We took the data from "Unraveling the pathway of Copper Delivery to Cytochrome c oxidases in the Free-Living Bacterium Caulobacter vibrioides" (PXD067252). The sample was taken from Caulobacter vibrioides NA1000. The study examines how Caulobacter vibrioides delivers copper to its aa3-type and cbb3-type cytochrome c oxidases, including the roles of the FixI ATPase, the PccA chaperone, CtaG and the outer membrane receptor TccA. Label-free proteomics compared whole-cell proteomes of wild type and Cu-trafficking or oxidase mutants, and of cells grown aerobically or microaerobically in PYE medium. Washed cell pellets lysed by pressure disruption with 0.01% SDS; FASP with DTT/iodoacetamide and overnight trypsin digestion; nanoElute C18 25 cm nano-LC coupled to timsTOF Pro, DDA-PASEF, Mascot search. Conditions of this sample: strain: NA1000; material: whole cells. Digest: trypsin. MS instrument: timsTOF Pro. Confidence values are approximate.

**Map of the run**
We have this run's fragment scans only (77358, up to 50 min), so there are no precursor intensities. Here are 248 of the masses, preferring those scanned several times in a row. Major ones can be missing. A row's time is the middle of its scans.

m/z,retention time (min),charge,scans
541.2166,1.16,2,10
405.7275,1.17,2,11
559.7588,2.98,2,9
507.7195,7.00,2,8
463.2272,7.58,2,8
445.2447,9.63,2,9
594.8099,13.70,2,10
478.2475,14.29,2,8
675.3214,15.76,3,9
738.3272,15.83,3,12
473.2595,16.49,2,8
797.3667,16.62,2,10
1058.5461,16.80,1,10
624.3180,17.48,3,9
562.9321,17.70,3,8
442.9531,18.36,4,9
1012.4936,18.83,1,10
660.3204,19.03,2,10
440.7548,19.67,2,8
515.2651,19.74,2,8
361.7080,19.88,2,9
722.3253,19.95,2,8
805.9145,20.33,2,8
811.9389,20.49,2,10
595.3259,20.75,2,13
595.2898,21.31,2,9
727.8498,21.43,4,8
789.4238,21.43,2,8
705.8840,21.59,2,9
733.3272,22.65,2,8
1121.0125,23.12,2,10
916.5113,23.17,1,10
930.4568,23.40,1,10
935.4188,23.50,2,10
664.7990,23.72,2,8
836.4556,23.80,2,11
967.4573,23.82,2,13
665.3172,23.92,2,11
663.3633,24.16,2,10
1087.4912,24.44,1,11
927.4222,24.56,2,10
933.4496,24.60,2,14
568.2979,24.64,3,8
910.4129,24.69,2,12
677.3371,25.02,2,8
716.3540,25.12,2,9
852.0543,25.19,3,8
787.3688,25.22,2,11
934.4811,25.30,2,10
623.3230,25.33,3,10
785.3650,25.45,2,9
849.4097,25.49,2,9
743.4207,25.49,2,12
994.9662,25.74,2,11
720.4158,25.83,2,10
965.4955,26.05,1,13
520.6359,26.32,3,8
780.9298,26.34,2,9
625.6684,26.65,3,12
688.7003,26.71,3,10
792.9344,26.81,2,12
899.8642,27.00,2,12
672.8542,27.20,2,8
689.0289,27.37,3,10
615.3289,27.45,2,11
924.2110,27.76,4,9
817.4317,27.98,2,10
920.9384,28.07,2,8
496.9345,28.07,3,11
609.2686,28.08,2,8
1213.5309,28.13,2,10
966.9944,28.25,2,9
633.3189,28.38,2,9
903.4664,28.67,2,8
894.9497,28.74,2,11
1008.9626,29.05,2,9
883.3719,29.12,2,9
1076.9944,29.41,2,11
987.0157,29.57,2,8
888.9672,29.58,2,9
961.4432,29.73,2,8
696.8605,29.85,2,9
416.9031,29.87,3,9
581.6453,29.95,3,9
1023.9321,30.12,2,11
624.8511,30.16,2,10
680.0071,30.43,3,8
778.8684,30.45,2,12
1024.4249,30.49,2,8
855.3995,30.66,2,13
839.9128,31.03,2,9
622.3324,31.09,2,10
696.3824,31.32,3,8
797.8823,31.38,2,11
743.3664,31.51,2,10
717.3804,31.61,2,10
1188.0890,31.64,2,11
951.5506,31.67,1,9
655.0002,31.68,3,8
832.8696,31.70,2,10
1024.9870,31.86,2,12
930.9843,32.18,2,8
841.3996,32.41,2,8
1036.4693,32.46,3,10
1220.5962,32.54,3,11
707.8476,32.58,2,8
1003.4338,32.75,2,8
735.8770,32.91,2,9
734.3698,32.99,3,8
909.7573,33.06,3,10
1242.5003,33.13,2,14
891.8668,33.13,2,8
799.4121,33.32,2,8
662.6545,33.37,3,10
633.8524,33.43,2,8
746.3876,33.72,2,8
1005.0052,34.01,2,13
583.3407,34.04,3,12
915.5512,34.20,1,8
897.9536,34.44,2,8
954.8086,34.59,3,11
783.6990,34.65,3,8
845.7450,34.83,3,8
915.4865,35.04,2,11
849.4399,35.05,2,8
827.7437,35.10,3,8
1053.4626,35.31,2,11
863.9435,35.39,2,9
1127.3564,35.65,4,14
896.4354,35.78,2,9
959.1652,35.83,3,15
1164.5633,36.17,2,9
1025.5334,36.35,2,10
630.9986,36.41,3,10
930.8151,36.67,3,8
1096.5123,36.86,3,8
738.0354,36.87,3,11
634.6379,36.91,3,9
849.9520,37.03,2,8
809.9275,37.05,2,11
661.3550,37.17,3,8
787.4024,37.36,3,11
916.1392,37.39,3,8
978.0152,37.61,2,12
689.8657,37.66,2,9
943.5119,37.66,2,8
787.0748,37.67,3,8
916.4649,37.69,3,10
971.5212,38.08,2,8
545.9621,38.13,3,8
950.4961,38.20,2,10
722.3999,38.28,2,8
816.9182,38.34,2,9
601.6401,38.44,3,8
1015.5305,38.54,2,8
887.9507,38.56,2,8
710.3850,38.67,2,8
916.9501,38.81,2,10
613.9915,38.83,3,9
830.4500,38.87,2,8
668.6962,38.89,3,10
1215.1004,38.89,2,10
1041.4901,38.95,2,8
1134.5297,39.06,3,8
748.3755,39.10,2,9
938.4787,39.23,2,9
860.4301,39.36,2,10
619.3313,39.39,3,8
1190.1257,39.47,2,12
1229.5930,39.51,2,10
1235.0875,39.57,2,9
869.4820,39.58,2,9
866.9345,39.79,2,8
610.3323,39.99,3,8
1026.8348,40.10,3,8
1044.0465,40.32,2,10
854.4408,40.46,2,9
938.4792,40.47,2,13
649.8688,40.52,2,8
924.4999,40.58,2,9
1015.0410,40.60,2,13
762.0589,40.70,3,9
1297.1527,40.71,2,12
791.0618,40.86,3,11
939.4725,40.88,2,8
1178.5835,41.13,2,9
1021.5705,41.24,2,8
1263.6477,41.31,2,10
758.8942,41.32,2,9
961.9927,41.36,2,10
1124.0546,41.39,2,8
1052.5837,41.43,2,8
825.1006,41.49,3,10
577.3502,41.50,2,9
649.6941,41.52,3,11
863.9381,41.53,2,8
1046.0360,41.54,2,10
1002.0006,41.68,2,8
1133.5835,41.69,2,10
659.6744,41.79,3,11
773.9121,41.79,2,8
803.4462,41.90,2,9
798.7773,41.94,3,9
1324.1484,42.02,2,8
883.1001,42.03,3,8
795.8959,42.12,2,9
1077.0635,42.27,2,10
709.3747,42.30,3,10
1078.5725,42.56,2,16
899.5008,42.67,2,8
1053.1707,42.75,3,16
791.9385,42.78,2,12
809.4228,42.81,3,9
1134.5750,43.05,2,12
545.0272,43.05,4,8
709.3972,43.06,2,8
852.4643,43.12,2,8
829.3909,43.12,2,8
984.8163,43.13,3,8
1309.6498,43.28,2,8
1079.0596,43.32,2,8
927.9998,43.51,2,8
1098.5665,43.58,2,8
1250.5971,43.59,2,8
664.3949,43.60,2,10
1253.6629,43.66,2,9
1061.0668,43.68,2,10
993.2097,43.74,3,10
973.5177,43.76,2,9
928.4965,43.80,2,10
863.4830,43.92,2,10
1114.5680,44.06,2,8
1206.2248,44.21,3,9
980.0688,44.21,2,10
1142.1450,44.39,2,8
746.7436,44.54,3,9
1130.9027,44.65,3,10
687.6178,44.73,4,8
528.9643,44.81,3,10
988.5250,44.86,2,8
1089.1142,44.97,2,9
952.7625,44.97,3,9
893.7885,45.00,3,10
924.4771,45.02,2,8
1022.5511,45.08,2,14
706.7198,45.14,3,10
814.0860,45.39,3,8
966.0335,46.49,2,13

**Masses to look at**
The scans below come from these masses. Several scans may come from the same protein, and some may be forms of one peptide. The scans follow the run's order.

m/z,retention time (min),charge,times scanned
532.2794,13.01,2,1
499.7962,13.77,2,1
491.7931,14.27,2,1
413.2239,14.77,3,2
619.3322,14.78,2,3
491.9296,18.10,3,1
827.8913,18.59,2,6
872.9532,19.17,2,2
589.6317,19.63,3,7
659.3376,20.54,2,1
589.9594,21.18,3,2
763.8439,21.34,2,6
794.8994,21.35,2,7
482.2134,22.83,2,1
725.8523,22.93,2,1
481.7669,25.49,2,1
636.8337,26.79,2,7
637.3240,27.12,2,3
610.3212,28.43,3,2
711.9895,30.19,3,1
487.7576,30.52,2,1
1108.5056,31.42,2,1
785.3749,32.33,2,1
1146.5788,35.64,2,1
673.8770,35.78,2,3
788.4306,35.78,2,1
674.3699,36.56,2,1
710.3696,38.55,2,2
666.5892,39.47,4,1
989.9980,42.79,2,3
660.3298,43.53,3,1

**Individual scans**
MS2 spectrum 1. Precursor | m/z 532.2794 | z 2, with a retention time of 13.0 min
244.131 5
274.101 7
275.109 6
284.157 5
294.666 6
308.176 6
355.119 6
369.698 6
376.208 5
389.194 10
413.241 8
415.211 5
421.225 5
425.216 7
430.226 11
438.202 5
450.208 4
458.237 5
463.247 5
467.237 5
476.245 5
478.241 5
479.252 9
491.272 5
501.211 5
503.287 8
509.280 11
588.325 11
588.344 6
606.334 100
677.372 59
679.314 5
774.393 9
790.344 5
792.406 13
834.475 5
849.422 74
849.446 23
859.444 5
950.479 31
Call: LTGDAPPHGAK, 0.99
From: Cobaltochelatase subunit CobT (CCNA_00708, A0A0H3C7M1)
Peak annotations: internal-TGD (274.101); internal-PPHG (389.194); y9^2+ (425.216); y5 (509.280); y6 (606.334); y7 (677.372); y8-H2O (774.393); y8 (792.406); y9 (849.422); y10 (950.479)

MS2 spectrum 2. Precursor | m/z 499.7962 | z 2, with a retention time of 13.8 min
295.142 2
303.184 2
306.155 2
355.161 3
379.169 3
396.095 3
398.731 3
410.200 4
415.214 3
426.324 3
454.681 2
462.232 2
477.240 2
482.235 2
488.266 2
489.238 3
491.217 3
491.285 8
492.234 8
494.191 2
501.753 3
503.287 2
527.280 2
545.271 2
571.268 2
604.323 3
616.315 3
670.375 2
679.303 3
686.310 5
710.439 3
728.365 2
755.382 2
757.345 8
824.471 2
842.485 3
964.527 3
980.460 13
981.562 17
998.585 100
Call: RLLAQQNR, 0.90
From: Cobaltochelatase subunit CobT (CCNA_00708, A0A0H3C7M1)
Peak annotations: parent-NH3^2+ (491.285); y4 (545.271); y5 (616.315); b6 (710.439); b7 (824.471); y7 (842.485); parent (998.585)

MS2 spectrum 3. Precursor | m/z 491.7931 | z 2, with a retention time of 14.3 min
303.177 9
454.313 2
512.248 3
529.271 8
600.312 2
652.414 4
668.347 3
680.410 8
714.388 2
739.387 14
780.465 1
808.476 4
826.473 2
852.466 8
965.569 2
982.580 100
Call: IIARPEQR, 0.90
From: Cobaltochelatase subunit CobT (CCNA_00708, A0A0H3C7M1)
Peak annotations: y2 (303.177); b4 (454.313); y4-NH3 (512.248); y4 (529.271); a6 (652.414); y5-NH3 (668.347); b6 (680.410); y6-NH3 (739.387); b7 (808.476); y7-NH3 (852.466); parent (982.580)

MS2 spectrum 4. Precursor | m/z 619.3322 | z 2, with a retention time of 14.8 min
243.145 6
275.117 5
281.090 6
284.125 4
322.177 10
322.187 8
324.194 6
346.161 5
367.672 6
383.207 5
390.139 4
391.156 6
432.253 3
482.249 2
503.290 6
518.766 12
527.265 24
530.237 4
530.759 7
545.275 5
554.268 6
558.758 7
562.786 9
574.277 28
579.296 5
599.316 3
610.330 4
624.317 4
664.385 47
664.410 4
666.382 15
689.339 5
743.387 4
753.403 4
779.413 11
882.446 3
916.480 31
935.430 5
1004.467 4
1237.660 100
Call: LAHHDPLAHAR, 0.99
From: Cobaltochelatase subunit CobT (CCNA_00708, A0A0H3C7M1)
Peak annotations: b3 (322.187); internal-AHH (346.161); y9-NH3^2+ (518.766); y9^2+ (527.265); y10-NH3^2+ (554.268); y10^2+ (562.786); b5 (574.277); parent-H2O^2+ (610.330); y6 (664.385); y7 (779.413); y8 (916.480)

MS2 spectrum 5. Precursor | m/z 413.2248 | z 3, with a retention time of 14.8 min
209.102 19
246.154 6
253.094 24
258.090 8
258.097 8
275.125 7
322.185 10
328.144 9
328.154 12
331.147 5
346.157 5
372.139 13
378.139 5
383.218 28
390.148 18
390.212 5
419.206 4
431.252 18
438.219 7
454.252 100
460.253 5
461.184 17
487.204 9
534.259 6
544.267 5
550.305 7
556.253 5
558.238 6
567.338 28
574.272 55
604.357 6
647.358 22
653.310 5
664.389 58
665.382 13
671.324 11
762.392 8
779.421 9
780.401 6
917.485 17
Same neutral mass as scan 4, at another charge and at about the same time. Shared peaks include that scan's b3, b5, y6 and y7.
Call: LAHHDPLAHAR, 0.99
From: Cobaltochelatase subunit CobT (CCNA_00708, A0A0H3C7M1)
Peak annotations: internal-AH (209.102); y2 (246.154); internal-HD (253.094); internal-HH (275.125); b3 (322.185); y3 (383.218); y7^2+ (390.212); y4 (454.252); internal-HHDP (487.204); y5-NH3 (550.305); b5-H2O (556.253); y5 (567.338); b5 (574.272); y6-NH3 (647.358); b6-H2O (653.310); y6 (664.389); b6 (671.324); y7-NH3 (762.392); y7 (779.421)

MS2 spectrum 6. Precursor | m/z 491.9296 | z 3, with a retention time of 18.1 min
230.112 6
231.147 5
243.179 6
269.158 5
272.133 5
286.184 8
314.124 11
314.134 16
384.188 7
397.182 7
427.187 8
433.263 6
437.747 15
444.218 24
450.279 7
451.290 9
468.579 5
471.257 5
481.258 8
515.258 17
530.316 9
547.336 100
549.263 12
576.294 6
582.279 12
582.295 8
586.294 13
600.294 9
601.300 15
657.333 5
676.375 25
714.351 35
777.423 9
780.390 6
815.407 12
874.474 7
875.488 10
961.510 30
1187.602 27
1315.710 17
Call: ASKPESPTEPFKR, 0.99
From: Cobaltochelatase subunit CobT (CCNA_00708, A0A0H3C7M1)
Peak annotations: b3-H2O (269.158); y2-NH3 (286.184); internal-PES (314.134); y3-NH3 (433.263); y7^2+ (437.747); y3 (450.279); y8^2+ (481.258); y4-NH3 (530.316); y4 (547.336); b6-H2O (582.295); b11^2+ (586.294); b6 (600.294); y5 (676.375); y6 (777.423); b8-H2O (780.390); y7 (874.474); y8 (961.510); y10 (1187.602); y11 (1315.710)

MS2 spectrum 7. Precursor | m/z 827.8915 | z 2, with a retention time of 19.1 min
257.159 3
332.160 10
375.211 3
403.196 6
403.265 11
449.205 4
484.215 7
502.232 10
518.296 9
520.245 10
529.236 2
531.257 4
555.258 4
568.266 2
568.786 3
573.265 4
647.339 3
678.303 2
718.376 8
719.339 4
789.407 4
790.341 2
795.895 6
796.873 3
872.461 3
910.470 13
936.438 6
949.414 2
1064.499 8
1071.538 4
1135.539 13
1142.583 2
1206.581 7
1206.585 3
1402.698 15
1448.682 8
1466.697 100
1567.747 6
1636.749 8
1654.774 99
Call: STPYAAQM[Oxidation]AAEDAGKK, 0.99
From: Small ribosomal subunit protein uS11 (rpsK, B8H4F7)
Peak annotations: internal-AGK (257.159); internal-PYA (332.160); internal-PYAA (403.196); y4 (403.265); b4 (449.205); b5-H2O (502.232); y5 (518.296); b5 (520.245); internal-PYAAQ (531.257); y11^2+ (568.266); b6-H2O (573.265); y6 (647.339); y7 (718.376); b7 (719.339); y8 (789.407); parent-CH4SO^2+ (795.895); y9 (936.438); y10 (1064.499); y11-CH4SO (1071.538); y11 (1135.539); y12-CH4SO (1142.583); y12 (1206.581); y14-CH4SO (1402.698); y14-H2O (1448.682); y14 (1466.697); y15 (1567.747); parent (1654.774)

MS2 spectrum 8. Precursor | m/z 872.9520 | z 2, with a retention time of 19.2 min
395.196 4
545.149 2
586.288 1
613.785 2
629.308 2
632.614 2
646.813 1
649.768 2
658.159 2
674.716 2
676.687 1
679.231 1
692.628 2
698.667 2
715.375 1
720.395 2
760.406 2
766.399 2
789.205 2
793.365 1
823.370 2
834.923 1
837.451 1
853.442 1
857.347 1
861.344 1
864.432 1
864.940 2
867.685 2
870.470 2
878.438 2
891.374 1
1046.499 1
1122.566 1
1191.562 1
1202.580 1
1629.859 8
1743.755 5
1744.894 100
Call: DVTPIPHN[Deamidated]GC[Carbamidomethyl]RPPKR, 0.90
From: Small ribosomal subunit protein uS11 (rpsK, B8H4F7)
Peak annotations: y12^2+ (715.375); y7-NH3 (853.442); parent-NH3^2+ (864.432); parent-NH3^2+ isotope (864.940); y7 (870.470); y10-NH3 (1202.580); y14 (1629.859); parent (1744.894)

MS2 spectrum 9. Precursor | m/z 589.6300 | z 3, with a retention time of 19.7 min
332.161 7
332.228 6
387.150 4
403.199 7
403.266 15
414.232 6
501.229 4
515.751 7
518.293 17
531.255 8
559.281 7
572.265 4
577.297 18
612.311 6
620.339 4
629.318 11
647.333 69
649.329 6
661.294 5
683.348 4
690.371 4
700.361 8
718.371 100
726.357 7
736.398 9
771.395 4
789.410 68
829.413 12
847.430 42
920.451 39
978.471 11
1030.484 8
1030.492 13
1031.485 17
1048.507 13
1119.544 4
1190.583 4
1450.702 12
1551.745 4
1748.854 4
Compared with scan 7, this peptide measures about 112.10 Da heavier. Shared peaks include that scan's y4, y5, y6, y7 and y8.
Call: KSTPYAAQMAAEDAGKK, 0.99
From: Small ribosomal subunit protein uS11 (rpsK, B8H4F7)
Peak annotations: internal-PYA (332.161); y3 (332.228); internal-AAED (387.150); internal-PYAA (403.199); y4 (403.266); b4 (414.232); y10-H2O^2+ (515.751); y5 (518.293); internal-PYAAQ (531.255); b5-H2O (559.281); b5 (577.297); y6 (647.333); y7-H2O (700.361); y7 (718.371); y8-H2O (771.395); y8 (789.410); b8-H2O (829.413); b8 (847.430); y9 (920.451); b9 (978.471); y10-H2O (1030.492); y10 (1048.507); y11 (1119.544); y12 (1190.583); y14 (1450.702); y15 (1551.745)

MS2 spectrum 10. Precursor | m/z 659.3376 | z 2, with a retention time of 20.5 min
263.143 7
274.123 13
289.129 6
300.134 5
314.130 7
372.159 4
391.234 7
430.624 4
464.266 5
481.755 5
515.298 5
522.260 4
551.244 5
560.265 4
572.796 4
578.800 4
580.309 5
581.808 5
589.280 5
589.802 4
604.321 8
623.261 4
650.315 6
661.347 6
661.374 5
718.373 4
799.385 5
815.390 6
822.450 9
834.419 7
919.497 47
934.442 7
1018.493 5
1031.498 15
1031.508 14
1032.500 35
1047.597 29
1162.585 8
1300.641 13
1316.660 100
Against scan 6, the neutral mass is about 156.11 Da lighter. Shifted by that mass: scan 6's y4 to 391.234 (y3 here), y7 to 718.373 (y6 here), y10 to 1031.508 (y9 here).
Call: ASKPESPTEPFK, 0.90
From: Cobaltochelatase subunit CobT (CCNA_00708, A0A0H3C7M1)
Peak annotations: y3 (391.234); y10^2+ (580.309); y6 (718.373); y8 (934.442); y9 (1031.508)

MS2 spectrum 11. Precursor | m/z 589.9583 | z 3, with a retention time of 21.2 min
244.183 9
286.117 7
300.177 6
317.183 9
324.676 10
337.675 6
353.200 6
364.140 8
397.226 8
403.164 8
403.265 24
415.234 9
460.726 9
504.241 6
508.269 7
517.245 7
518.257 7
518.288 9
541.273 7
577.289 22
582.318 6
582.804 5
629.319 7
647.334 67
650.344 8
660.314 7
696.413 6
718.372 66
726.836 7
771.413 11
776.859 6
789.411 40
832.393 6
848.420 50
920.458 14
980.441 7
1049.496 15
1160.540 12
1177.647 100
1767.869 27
Against scan 9, the neutral mass is about 0.98 Da heavier. Recurring here: that scan's b5, y4, y5, y6, y7, y8 and y9. Shifted by that mass: that scan's b8 to 848.420, y10 to 1049.496.
Call: KSTPYAAQ[Deamidated]MAAEDAGKK, 0.99
From: Small ribosomal subunit protein uS11 (rpsK, B8H4F7)
Peak annotations: b3 (317.183); b6^2+ (324.676); internal-AAQ[Deamidated]M (403.164); y4 (403.265); y9^2+ (460.726); b10-NH3^2+ (517.245); y5 (518.288); b5 (577.289); y6-H2O (629.319); y6 (647.334); y7 (718.372); y8-H2O (771.413); y15^2+ (776.859); y8 (789.411); b8 (848.420); y9 (920.458); y10 (1049.496)

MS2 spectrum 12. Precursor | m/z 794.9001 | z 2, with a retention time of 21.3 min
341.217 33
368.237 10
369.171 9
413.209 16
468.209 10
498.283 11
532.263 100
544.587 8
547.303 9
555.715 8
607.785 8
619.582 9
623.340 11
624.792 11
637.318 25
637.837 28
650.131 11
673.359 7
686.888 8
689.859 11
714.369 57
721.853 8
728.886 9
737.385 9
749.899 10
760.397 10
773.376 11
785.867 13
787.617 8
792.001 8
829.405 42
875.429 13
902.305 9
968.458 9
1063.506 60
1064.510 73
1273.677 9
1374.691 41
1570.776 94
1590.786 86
Call: DVTPIPHN[Deamidated]GC[Carbamidomethyl]RPPK, 0.99
From: Small ribosomal subunit protein uS11 (rpsK, B8H4F7)
Peak annotations: y3 (341.217); b4 (413.209); y9^2+ (532.263); b6 (623.340); b11^2+ (624.792); y11^2+ (637.318); y6 (714.369); b13^2+ (721.853); y13^2+ (737.385); b7 (760.397); y7 (829.405); b8 (875.429); y9 (1063.506); y9 isotope (1064.510); y12 (1374.691)

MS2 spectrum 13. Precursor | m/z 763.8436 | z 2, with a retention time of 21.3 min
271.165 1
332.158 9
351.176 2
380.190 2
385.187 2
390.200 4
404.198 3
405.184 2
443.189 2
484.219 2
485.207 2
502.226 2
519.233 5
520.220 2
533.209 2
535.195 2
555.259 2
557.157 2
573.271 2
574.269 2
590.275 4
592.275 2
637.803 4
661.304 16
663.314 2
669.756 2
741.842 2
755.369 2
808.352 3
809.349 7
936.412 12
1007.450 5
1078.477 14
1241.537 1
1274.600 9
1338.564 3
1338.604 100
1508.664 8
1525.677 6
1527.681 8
Compared with scan 7, this peptide measures about 128.10 Da lighter. Shifted by that mass: scan 7's y5 to 390.200 (y4 here), y6 to 519.233 (y5 here), y7 to 590.275 (y6 here), y8 to 661.304 (y7 here), y9 to 808.352 (y8 here).
Call: STPYAAQM[Oxidation]AAEDAGK, 0.99
From: Small ribosomal subunit protein uS11 (rpsK, B8H4F7)
Peak annotations: internal-PYA (332.158); y4 (390.200); b5-H2O (502.226); y5 (519.233); b6-H2O (573.271); y6 (590.275); y7 (661.304); y8 (808.352); y9 (936.412); y10 (1007.450); y11 (1078.477); y12 (1241.537); y13-CH4SO (1274.600); y13 (1338.604)

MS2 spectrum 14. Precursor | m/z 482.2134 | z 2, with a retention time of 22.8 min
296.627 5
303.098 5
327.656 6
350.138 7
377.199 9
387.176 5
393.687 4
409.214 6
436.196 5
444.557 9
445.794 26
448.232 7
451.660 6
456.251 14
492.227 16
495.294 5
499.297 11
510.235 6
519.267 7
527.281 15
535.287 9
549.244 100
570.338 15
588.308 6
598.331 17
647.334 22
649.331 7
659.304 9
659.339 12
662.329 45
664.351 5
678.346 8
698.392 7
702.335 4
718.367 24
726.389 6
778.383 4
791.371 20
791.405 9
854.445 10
Call: GDELGDMAR, 0.99
From: Methyl-accepting chemotaxis protein (CCNA_03247, A0A0H3CEE6)
Peak annotations: y3 (377.199); y4 (492.227); y5 (549.244); y6 (662.329); y7 (791.371)

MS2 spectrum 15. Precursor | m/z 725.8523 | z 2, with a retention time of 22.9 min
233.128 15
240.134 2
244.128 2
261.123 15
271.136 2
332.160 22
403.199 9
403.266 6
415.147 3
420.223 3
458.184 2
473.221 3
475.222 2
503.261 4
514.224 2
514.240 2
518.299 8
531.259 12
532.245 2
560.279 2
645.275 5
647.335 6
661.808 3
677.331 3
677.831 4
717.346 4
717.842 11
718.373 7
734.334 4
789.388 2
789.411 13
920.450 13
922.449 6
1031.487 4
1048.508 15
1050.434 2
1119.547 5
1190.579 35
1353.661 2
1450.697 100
Against scan 9, the neutral mass is about 316.18 Da lighter. Recurring here: that scan's y5, y6, y7, y8, y9, y10, y11 and y12. Shifted by that mass: that scan's b5 to 261.123 (b2 here), b8 to 531.259 (b5 here).
Call: PYAAQMAAEDAGKK, 0.99
From: Small ribosomal subunit protein uS11 (rpsK, B8H4F7)
Peak annotations: a2 (233.128); b2 (261.123); b3 (332.160); b4 (403.199); y4 (403.266); a5 (503.261); b5-NH3 (514.224); y5 (518.299); b5 (531.259); y11^2+ (560.279); b6-NH3 (645.275); y6 (647.335); y13^2+ (677.331); y13^2+ isotope (677.831); parent-NH3^2+ (717.346); y7 (718.373); y8 (789.411); y9 (920.450); y10-NH3 (1031.487); y10 (1048.508); y11 (1119.547); y12 (1190.579); y13 (1353.661); parent (1450.697)

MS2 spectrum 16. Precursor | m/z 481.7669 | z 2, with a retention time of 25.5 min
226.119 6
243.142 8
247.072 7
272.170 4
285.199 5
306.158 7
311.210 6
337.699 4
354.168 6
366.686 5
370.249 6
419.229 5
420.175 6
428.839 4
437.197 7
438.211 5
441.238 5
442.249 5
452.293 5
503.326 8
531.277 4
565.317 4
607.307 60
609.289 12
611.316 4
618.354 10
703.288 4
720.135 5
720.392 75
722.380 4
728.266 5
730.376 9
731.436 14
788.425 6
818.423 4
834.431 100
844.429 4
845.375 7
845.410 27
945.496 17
Call: KNLGLMMR, 0.99
From: Cobaltochelatase subunit CobT (CCNA_00708, A0A0H3C7M1)
Peak annotations: b2-NH3 (226.119); b2 (243.142); y2 (306.158); y3-NH3 (420.175); y3 (437.197); y5 (607.307); y6 (720.392); b7 (788.425); y7 (834.431)

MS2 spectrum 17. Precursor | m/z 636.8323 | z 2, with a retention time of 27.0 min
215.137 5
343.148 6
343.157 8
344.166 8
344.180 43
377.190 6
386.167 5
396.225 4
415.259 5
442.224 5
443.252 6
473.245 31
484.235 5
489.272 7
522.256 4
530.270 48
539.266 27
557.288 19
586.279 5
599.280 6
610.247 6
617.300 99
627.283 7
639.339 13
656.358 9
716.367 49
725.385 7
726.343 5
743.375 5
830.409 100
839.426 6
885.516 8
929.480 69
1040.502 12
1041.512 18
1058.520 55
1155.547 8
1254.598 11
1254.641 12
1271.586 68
Call: TLEVNVSGPGSGR, 0.99
From: Small ribosomal subunit protein uS11 (rpsK, B8H4F7)
Peak annotations: b2 (215.137); internal-EVN (343.157); b3 (344.180); b4 (443.252); y5 (473.245); y6 (530.270); b5 (557.288); y7-H2O (599.280); y7 (617.300); b6-NH3 (639.339); b6 (656.358); y8 (716.367); b7-H2O (725.385); y9 (830.409); y10 (929.480); y11-H2O (1040.502); b11 (1041.512); y11 (1058.520)

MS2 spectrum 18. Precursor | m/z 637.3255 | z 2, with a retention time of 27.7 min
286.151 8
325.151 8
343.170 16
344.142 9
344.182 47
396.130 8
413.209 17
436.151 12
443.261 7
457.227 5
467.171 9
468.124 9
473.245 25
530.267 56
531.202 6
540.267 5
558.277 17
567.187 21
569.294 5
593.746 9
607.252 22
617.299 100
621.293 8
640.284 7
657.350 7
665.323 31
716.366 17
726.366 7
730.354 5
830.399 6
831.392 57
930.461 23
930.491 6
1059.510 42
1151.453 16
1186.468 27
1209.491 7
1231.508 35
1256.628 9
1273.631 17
Compared with scan 17, this peptide measures about 0.99 Da heavier. Recurring here: that scan's b3, y5, y6, y7 and y8. Shifted by that mass: that scan's b5 to 558.277, b6 to 657.350, y9 to 831.392, y10 to 930.461, y11 to 1059.510.
Call: TLEVN[Deamidated]VSGPGSGR, 0.99
From: Small ribosomal subunit protein uS11 (rpsK, B8H4F7)
Peak annotations: internal-EVN[Deamidated] (344.142); b3 (344.182); y10-NH3^2+ (457.227); y5 (473.245); y6 (530.267); b5-H2O (540.267); b5 (558.277); y7 (617.299); b6 (657.350); y8 (716.366); b7-H2O (726.366); y9 (831.392); y10 (930.461); y11 (1059.510); parent (1273.631)

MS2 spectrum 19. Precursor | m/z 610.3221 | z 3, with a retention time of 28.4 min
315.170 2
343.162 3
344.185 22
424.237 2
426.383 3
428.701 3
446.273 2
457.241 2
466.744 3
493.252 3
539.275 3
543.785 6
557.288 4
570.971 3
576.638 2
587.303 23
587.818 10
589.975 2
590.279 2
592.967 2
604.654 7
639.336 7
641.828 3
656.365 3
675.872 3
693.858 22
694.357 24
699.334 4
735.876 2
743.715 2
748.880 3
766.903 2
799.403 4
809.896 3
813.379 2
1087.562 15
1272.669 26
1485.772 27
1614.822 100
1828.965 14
Relative to scan 17, the neutral mass is about 556.29 Da heavier. Recurring here: scan 17's b3, b5 and b6. Moved by the same mass: that scan's y8 to 1272.669 (y13 here), y10 to 1485.772 (y15 here), y11 to 1614.822 (y16 here).
Call: TLEVNVSGPGSGRESALR, 0.99
From: Small ribosomal subunit protein uS11 (rpsK, B8H4F7)
Peak annotations: internal-EVN (343.162); b3 (344.185); y4 (446.273); y9^2+ (466.744); b5-H2O (539.275); y11^2+ (543.785); b5 (557.288); y17^3+ (576.638); y12^2+ (587.303); parent-NH3^3+ (604.654); b6-NH3 (639.336); b6 (656.365); y14^2+ (693.858); y14^2+ isotope (694.357); b15^2+ (735.876); y16-NH3^2+ (799.403); y13 (1272.669); y15 (1485.772); y16 (1614.822)

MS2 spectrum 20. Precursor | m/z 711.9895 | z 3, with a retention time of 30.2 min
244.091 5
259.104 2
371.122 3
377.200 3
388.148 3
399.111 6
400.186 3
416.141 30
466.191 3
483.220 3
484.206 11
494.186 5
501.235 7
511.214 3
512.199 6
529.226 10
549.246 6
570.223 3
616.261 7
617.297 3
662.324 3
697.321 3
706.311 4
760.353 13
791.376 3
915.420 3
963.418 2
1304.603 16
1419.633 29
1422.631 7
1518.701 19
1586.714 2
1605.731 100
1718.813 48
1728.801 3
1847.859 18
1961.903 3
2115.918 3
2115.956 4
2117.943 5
Relative to scan 14, the neutral mass is about 1170.53 Da heavier. The peaks in common include scan 14's y3, y5, y6 and y7.
Call: GDNEISVDANRGDELGDMAR, 0.99
From: Methyl-accepting chemotaxis protein (CCNA_03247, A0A0H3CEE6)
Peak annotations: internal-NE (244.091); a3 (259.104); y3 (377.200); a4 (388.148); b4-NH3 (399.111); internal-VDAN (400.186); b4 (416.141); a5 (501.235); b5-H2O (511.214); b5-NH3 (512.199); b5 (529.226); y5 (549.246); b6 (616.261); y6 (662.324); b7-H2O (697.321); parent-NH3^3+ (706.311); y7 (791.376); y17-H2O^2+ (915.420); y9 (963.418); y12 (1304.603); y13 (1419.633); y14 (1518.701); y15 (1605.731); y16 (1718.813); y17 (1847.859); y18 (1961.903)

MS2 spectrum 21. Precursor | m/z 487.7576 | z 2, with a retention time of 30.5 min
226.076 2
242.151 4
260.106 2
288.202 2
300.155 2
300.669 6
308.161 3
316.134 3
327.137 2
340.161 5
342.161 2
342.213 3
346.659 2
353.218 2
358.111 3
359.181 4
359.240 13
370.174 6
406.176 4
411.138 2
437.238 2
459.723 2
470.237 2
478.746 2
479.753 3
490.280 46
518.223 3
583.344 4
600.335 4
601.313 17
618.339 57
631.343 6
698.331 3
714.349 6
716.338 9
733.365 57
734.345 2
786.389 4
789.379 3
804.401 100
Call: GLADQMALR, 0.99
From: Cobaltochelatase subunit CobT (CCNA_00708, A0A0H3C7M1)
Peak annotations: b3 (242.151); internal-QM (260.106); y2 (288.202); internal-LAD (300.155); y3-NH3 (342.213); y3 (359.240); y4 (490.280); y5-NH3 (601.313); y5 (618.339); y6-NH3 (716.338); y6 (733.365); y7-H2O (786.389); y7 (804.401)

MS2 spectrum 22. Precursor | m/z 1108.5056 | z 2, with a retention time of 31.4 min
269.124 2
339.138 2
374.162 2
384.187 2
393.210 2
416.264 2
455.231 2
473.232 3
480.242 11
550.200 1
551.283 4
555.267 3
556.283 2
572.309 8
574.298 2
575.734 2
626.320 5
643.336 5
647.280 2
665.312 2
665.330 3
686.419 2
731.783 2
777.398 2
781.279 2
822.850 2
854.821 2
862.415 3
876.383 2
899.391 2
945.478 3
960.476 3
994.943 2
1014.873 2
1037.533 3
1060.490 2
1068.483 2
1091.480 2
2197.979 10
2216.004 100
Call: QVSSAVASMDSMTQQNASM[Oxidation]VK, 0.90
From: Methyl-accepting chemotaxis protein (CCNA_03247, A0A0H3CEE6)
Peak annotations: b4-H2O (384.187); y3 (393.210); b5-H2O (455.231); b5 (473.232); y4 (480.242); y5 (551.283); b6-NH3 (555.267); b6 (572.309); b7-NH3 (626.320); b7 (643.336); y6 (665.330); y15^2+ (822.850); y17-NH3^2+ (899.391); y19^2+ (994.943)

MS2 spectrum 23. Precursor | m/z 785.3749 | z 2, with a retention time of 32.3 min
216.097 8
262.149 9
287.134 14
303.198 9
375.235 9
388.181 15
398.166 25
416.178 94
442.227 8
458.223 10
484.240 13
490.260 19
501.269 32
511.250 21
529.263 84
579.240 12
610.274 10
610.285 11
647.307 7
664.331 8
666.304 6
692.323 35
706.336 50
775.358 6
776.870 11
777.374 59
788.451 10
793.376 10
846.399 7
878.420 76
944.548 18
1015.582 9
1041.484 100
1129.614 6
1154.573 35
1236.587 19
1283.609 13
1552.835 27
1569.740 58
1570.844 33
Call: SGAAEIYTASEDLSR, 0.99
From: Methyl-accepting chemotaxis protein (CCNA_03247, A0A0H3CEE6)
Peak annotations: b3 (216.097); y2 (262.149); b4 (287.134); y3 (375.235); a5 (388.181); b5-H2O (398.166); b5 (416.178); y4 (490.260); a6 (501.269); b6-H2O (511.250); b6 (529.263); a7 (664.331); b7 (692.323); y6 (706.336); b8-H2O (775.358); y7 (777.374); b8 (793.376); b9-H2O (846.399); y8 (878.420); y9 (1041.484); y10 (1154.573); y11 (1283.609); parent (1569.740)
Likely also present: QIAENAGVEGSIVVGK (2+, m/z 785.92): b4 (442.227); y8 (788.451); y11 (1015.582); y12 (1129.614)

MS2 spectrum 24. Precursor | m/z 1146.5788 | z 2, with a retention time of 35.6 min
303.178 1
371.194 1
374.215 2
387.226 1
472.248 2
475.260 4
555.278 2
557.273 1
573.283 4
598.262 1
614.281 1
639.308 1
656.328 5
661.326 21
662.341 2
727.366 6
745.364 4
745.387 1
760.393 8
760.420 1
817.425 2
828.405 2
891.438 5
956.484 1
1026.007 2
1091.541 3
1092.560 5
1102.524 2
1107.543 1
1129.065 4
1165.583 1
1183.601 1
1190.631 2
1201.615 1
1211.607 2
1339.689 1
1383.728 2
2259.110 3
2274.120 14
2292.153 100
Call: LQETTTATQQVTVMVGETAQR, 0.99
From: Methyl-accepting chemotaxis protein (CCNA_03247, A0A0H3CEE6)
Peak annotations: y2 (303.178); b3 (371.194); y3 (374.215); b4 (472.248); y4 (475.260); b5-H2O (555.278); b5 (573.283); b6-H2O (656.328); y6 (661.326); b7-H2O (727.366); b7 (745.364); y7 (760.393); b8-H2O (828.405); y8 (891.438); b9-H2O (956.484); y19^2+ (1026.007); y10 (1091.541); b10 (1102.524); b11-H2O (1183.601); y11 (1190.631); b11 (1201.615); b13-H2O (1383.728); parent (2292.153)

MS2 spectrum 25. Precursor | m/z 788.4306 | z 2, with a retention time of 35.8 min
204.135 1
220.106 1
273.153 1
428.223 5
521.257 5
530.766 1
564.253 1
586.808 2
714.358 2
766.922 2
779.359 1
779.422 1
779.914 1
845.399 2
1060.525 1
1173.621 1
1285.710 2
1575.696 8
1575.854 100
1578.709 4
Call: RVGDTGQMLTLIGSK, 0.90
From: Methyl-accepting chemotaxis protein (CCNA_03247, A0A0H3CEE6)
Peak annotations: y3-H2O (273.153); b4 (428.223); b10-H2O^2+ (521.257); b11^2+ (586.808); b7 (714.358); parent-H2O^2+ (779.422); parent-NH3^2+ (779.914); b8 (845.399); b12 (1285.710); parent (1575.854)

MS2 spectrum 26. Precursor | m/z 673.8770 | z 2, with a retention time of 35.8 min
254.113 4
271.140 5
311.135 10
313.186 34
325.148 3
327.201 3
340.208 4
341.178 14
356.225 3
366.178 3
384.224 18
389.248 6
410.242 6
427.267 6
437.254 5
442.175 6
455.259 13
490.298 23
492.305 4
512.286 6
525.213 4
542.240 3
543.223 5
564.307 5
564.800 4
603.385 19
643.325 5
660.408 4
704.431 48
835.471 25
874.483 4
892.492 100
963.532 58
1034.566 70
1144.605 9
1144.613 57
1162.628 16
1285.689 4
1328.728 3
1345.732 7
Call: ALQAAGMTITTIR, 0.99
From: Small ribosomal subunit protein uS11 (rpsK, B8H4F7)
Peak annotations: internal-QAA (271.140); b3 (313.186); b4 (384.224); y3 (389.248); a5 (427.267); b5-H2O (437.254); b5 (455.259); y4 (490.298); b6 (512.286); y5 (603.385); b7 (643.325); y6 (704.431); y7 (835.471); y8-H2O (874.483); y8 (892.492); y9 (963.532); y10 (1034.566); y11-H2O (1144.613); y11 (1162.628)

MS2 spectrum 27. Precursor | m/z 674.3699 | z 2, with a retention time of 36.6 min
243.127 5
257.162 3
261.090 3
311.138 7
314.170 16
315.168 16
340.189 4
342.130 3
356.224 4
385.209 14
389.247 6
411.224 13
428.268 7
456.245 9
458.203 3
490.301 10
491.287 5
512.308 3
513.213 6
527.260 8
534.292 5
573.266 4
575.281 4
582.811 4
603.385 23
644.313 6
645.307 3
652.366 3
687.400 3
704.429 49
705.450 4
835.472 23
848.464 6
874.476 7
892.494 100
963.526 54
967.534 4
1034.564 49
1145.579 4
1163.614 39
Relative to scan 26, the neutral mass is about 0.99 Da heavier. Shared peaks include scan 26's y3, y4, y5, y6, y7, y8, y9 and y10. Moved by the same mass: scan 26's b3 to 314.170, b4 to 385.209, b5 to 456.245, b7 to 644.313, y11 to 1163.614.
Call: ALQ[Deamidated]AAGMTITTIR, 0.99
From: Small ribosomal subunit protein uS11 (rpsK, B8H4F7)
Peak annotations: b3 (314.170); b4 (385.209); y3 (389.247); b5 (456.245); y4 (490.301); y5 (603.385); b7 (644.313); y6-NH3 (687.400); y6 (704.429); y7 (835.472); y8-H2O (874.476); y8 (892.494); y9 (963.526); y10 (1034.564); y11-H2O (1145.579); y11 (1163.614)

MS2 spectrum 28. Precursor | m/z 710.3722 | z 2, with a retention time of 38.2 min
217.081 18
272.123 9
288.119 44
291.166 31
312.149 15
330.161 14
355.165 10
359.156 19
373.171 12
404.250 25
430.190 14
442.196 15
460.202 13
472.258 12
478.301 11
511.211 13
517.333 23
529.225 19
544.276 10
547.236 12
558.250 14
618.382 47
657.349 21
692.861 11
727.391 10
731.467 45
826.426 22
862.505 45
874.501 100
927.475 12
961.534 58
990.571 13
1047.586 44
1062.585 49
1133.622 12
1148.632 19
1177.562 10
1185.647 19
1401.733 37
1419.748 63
Call: VGDTGQMLTLIGSK, 0.90
From: Methyl-accepting chemotaxis protein (CCNA_03247, A0A0H3CEE6)
Peak annotations: b3 (272.123); y3 (291.166); b4-H2O (355.165); b4 (373.171); y4 (404.250); b5 (430.190); y5 (517.333); b6 (558.250); y6 (618.382); y7 (731.467); y8 (862.505); y9 (990.571); y10 (1047.586); y11 (1148.632); parent (1419.748)
Likely also present: LESYTPAWPMPK (2+, m/z 710.35): y4 (472.258); y7 (826.426); y8 (927.475); y10 (1177.562)

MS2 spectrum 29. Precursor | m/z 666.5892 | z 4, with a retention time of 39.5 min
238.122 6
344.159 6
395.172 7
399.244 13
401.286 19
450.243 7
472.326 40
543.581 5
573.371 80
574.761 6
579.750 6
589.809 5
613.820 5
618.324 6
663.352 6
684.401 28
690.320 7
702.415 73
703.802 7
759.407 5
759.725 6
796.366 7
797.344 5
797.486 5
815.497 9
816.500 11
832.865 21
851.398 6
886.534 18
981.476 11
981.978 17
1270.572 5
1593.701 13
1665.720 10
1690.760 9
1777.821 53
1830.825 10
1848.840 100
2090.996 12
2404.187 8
Call: ASTESSNHSQQIHADALALETAILR, 0.90
From: Methyl-accepting chemotaxis protein (CCNA_03247, A0A0H3CEE6)
Peak annotations: y7-H2O^2+ (399.244); y3 (401.286); internal-QIHA (450.243); y4 (472.326); y5 (573.371); y6-H2O (684.401); y6 (702.415); b15^2+ (797.344); y7-H2O (797.486); y7 (815.497); b16^2+ (832.865); y8 (886.534); b19^2+ (981.476); b19^2+ isotope (981.978); b12 (1270.572); b15 (1593.701); b17 (1777.821); b18-H2O (1830.825); b18 (1848.840); b20 (2090.996); y22 (2404.187)

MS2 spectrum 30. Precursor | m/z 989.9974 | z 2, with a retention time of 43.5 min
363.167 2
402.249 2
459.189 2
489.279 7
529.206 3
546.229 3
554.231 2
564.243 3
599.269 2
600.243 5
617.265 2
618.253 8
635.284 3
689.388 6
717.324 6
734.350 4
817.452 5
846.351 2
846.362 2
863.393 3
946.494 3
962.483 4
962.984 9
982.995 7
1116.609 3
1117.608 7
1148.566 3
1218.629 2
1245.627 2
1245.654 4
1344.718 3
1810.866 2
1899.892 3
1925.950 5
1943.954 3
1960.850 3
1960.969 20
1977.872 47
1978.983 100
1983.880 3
Call: QSFNSAVEGLEQSISGVAR, 0.99
From: Methyl-accepting chemotaxis protein (CCNA_03247, A0A0H3CEE6)
Peak annotations: b3 (363.167); y4 (402.249); y5 (489.279); b5-H2O (546.229); b5 (564.243); b6-H2O (617.265); b6-NH3 (618.253); b6 (635.284); y7 (689.388); b7-NH3 (717.324); b7 (734.350); y8 (817.452); b8-NH3 (846.362); b8 (863.393); y9 (946.494); y11 (1116.609); y12 (1245.654); y13 (1344.718); parent (1978.983)

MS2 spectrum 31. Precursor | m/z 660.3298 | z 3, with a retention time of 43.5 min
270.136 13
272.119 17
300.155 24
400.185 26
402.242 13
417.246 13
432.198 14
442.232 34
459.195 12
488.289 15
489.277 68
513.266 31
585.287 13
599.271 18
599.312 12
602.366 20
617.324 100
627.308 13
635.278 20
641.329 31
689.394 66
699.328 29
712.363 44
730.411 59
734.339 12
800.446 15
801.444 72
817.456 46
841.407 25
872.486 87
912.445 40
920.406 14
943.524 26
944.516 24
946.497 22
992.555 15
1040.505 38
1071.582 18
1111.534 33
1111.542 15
The same neutral mass as scan 30, in a different charge state and at about the same time. Recurring here: that scan's b6, b7, y4, y5, y7, y8 and y9.
Call: QSFNSAVEGLEQSISGVAR, 0.99
From: Methyl-accepting chemotaxis protein (CCNA_03247, A0A0H3CEE6)
Peak annotations: internal-AVE (300.155); y4 (402.242); b4-H2O (459.195); y5 (489.277); y6 (602.366); b6 (635.278); y7 (689.394); b7 (734.339); y8 (817.456); b9 (920.406); y9 (946.497)

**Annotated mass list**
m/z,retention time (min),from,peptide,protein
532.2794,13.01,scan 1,LTGDAPPHGAK,Cobaltochelatase subunit CobT (A0A0H3C7M1)
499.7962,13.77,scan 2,RLLAQQNR,Cobaltochelatase subunit CobT (A0A0H3C7M1)
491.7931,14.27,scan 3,IIARPEQR,Cobaltochelatase subunit CobT (A0A0H3C7M1)
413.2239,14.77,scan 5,LAHHDPLAHAR,Cobaltochelatase subunit CobT (A0A0H3C7M1)
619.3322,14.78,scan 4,LAHHDPLAHAR,Cobaltochelatase subunit CobT (A0A0H3C7M1)
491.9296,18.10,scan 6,ASKPESPTEPFKR,Cobaltochelatase subunit CobT (A0A0H3C7M1)
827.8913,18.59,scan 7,STPYAAQM[Oxidation]AAEDAGKK,rpsK
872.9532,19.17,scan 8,DVTPIPHN[Deamidated]GC[Carbamidomethyl]RPPKR,rpsK
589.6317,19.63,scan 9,KSTPYAAQMAAEDAGKK,rpsK
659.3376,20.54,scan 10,ASKPESPTEPFK,Cobaltochelatase subunit CobT (A0A0H3C7M1)
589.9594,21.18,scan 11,KSTPYAAQ[Deamidated]MAAEDAGKK,rpsK
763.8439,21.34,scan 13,STPYAAQM[Oxidation]AAEDAGK,rpsK
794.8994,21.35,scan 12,DVTPIPHN[Deamidated]GC[Carbamidomethyl]RPPK,rpsK
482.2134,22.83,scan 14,GDELGDMAR,Methyl-accepting chemotaxis protein (A0A0H3CEE6)
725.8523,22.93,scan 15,PYAAQMAAEDAGKK,rpsK
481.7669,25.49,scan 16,KNLGLMMR,Cobaltochelatase subunit CobT (A0A0H3C7M1)
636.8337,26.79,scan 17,TLEVNVSGPGSGR,rpsK
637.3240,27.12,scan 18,TLEVN[Deamidated]VSGPGSGR,rpsK
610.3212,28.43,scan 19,TLEVNVSGPGSGRESALR,rpsK
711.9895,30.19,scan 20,GDNEISVDANRGDELGDMAR,Methyl-accepting chemotaxis protein (A0A0H3CEE6)
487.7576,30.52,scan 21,GLADQMALR,Cobaltochelatase subunit CobT (A0A0H3C7M1)
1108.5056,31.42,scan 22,QVSSAVASMDSMTQQNASM[Oxidation]VK,Methyl-accepting chemotaxis protein (A0A0H3CEE6)
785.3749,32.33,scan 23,SGAAEIYTASEDLSR,Methyl-accepting chemotaxis protein (A0A0H3CEE6)
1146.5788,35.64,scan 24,LQETTTATQQVTVMVGETAQR,Methyl-accepting chemotaxis protein (A0A0H3CEE6)
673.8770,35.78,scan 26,ALQAAGMTITTIR,rpsK
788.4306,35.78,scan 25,RVGDTGQMLTLIGSK,Methyl-accepting chemotaxis protein (A0A0H3CEE6)
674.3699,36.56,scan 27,ALQ[Deamidated]AAGMTITTIR,rpsK
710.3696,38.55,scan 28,VGDTGQMLTLIGSK,Methyl-accepting chemotaxis protein (A0A0H3CEE6)
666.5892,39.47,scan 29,ASTESSNHSQQIHADALALETAILR,Methyl-accepting chemotaxis protein (A0A0H3CEE6)
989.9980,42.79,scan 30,QSFNSAVEGLEQSISGVAR,Methyl-accepting chemotaxis protein (A0A0H3CEE6)
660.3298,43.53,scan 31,QSFNSAVEGLEQSISGVAR,Methyl-accepting chemotaxis protein (A0A0H3CEE6)

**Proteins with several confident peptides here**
- Scans 1, 2, 3, 4, 5, 6, 10, 16 and 21: 8 peptides of Cobaltochelatase subunit CobT (CCNA_00708, A0A0H3C7M1). These scans cover residues 2-14, 64-83, 156-166, 358-365, 494-501 and 521-528 of its 642 residues.
- Scans 7, 8, 9, 11, 12, 13, 15, 17, 18, 19, 26 and 27: 9 peptides of Small ribosomal subunit protein uS11 (rpsK, B8H4F7). These scans cover residues 57-73 and 81-126 of its 129 residues.
- Scans 14, 20, 22, 23, 24, 25, 28, 29, 30 and 31: 9 peptides of Methyl-accepting chemotaxis protein (CCNA_03247, A0A0H3CEE6). These scans cover residues 43-67, 232-251, 327-345, 352-366, 375-395, 507-521 and 545-565 of its 613 residues.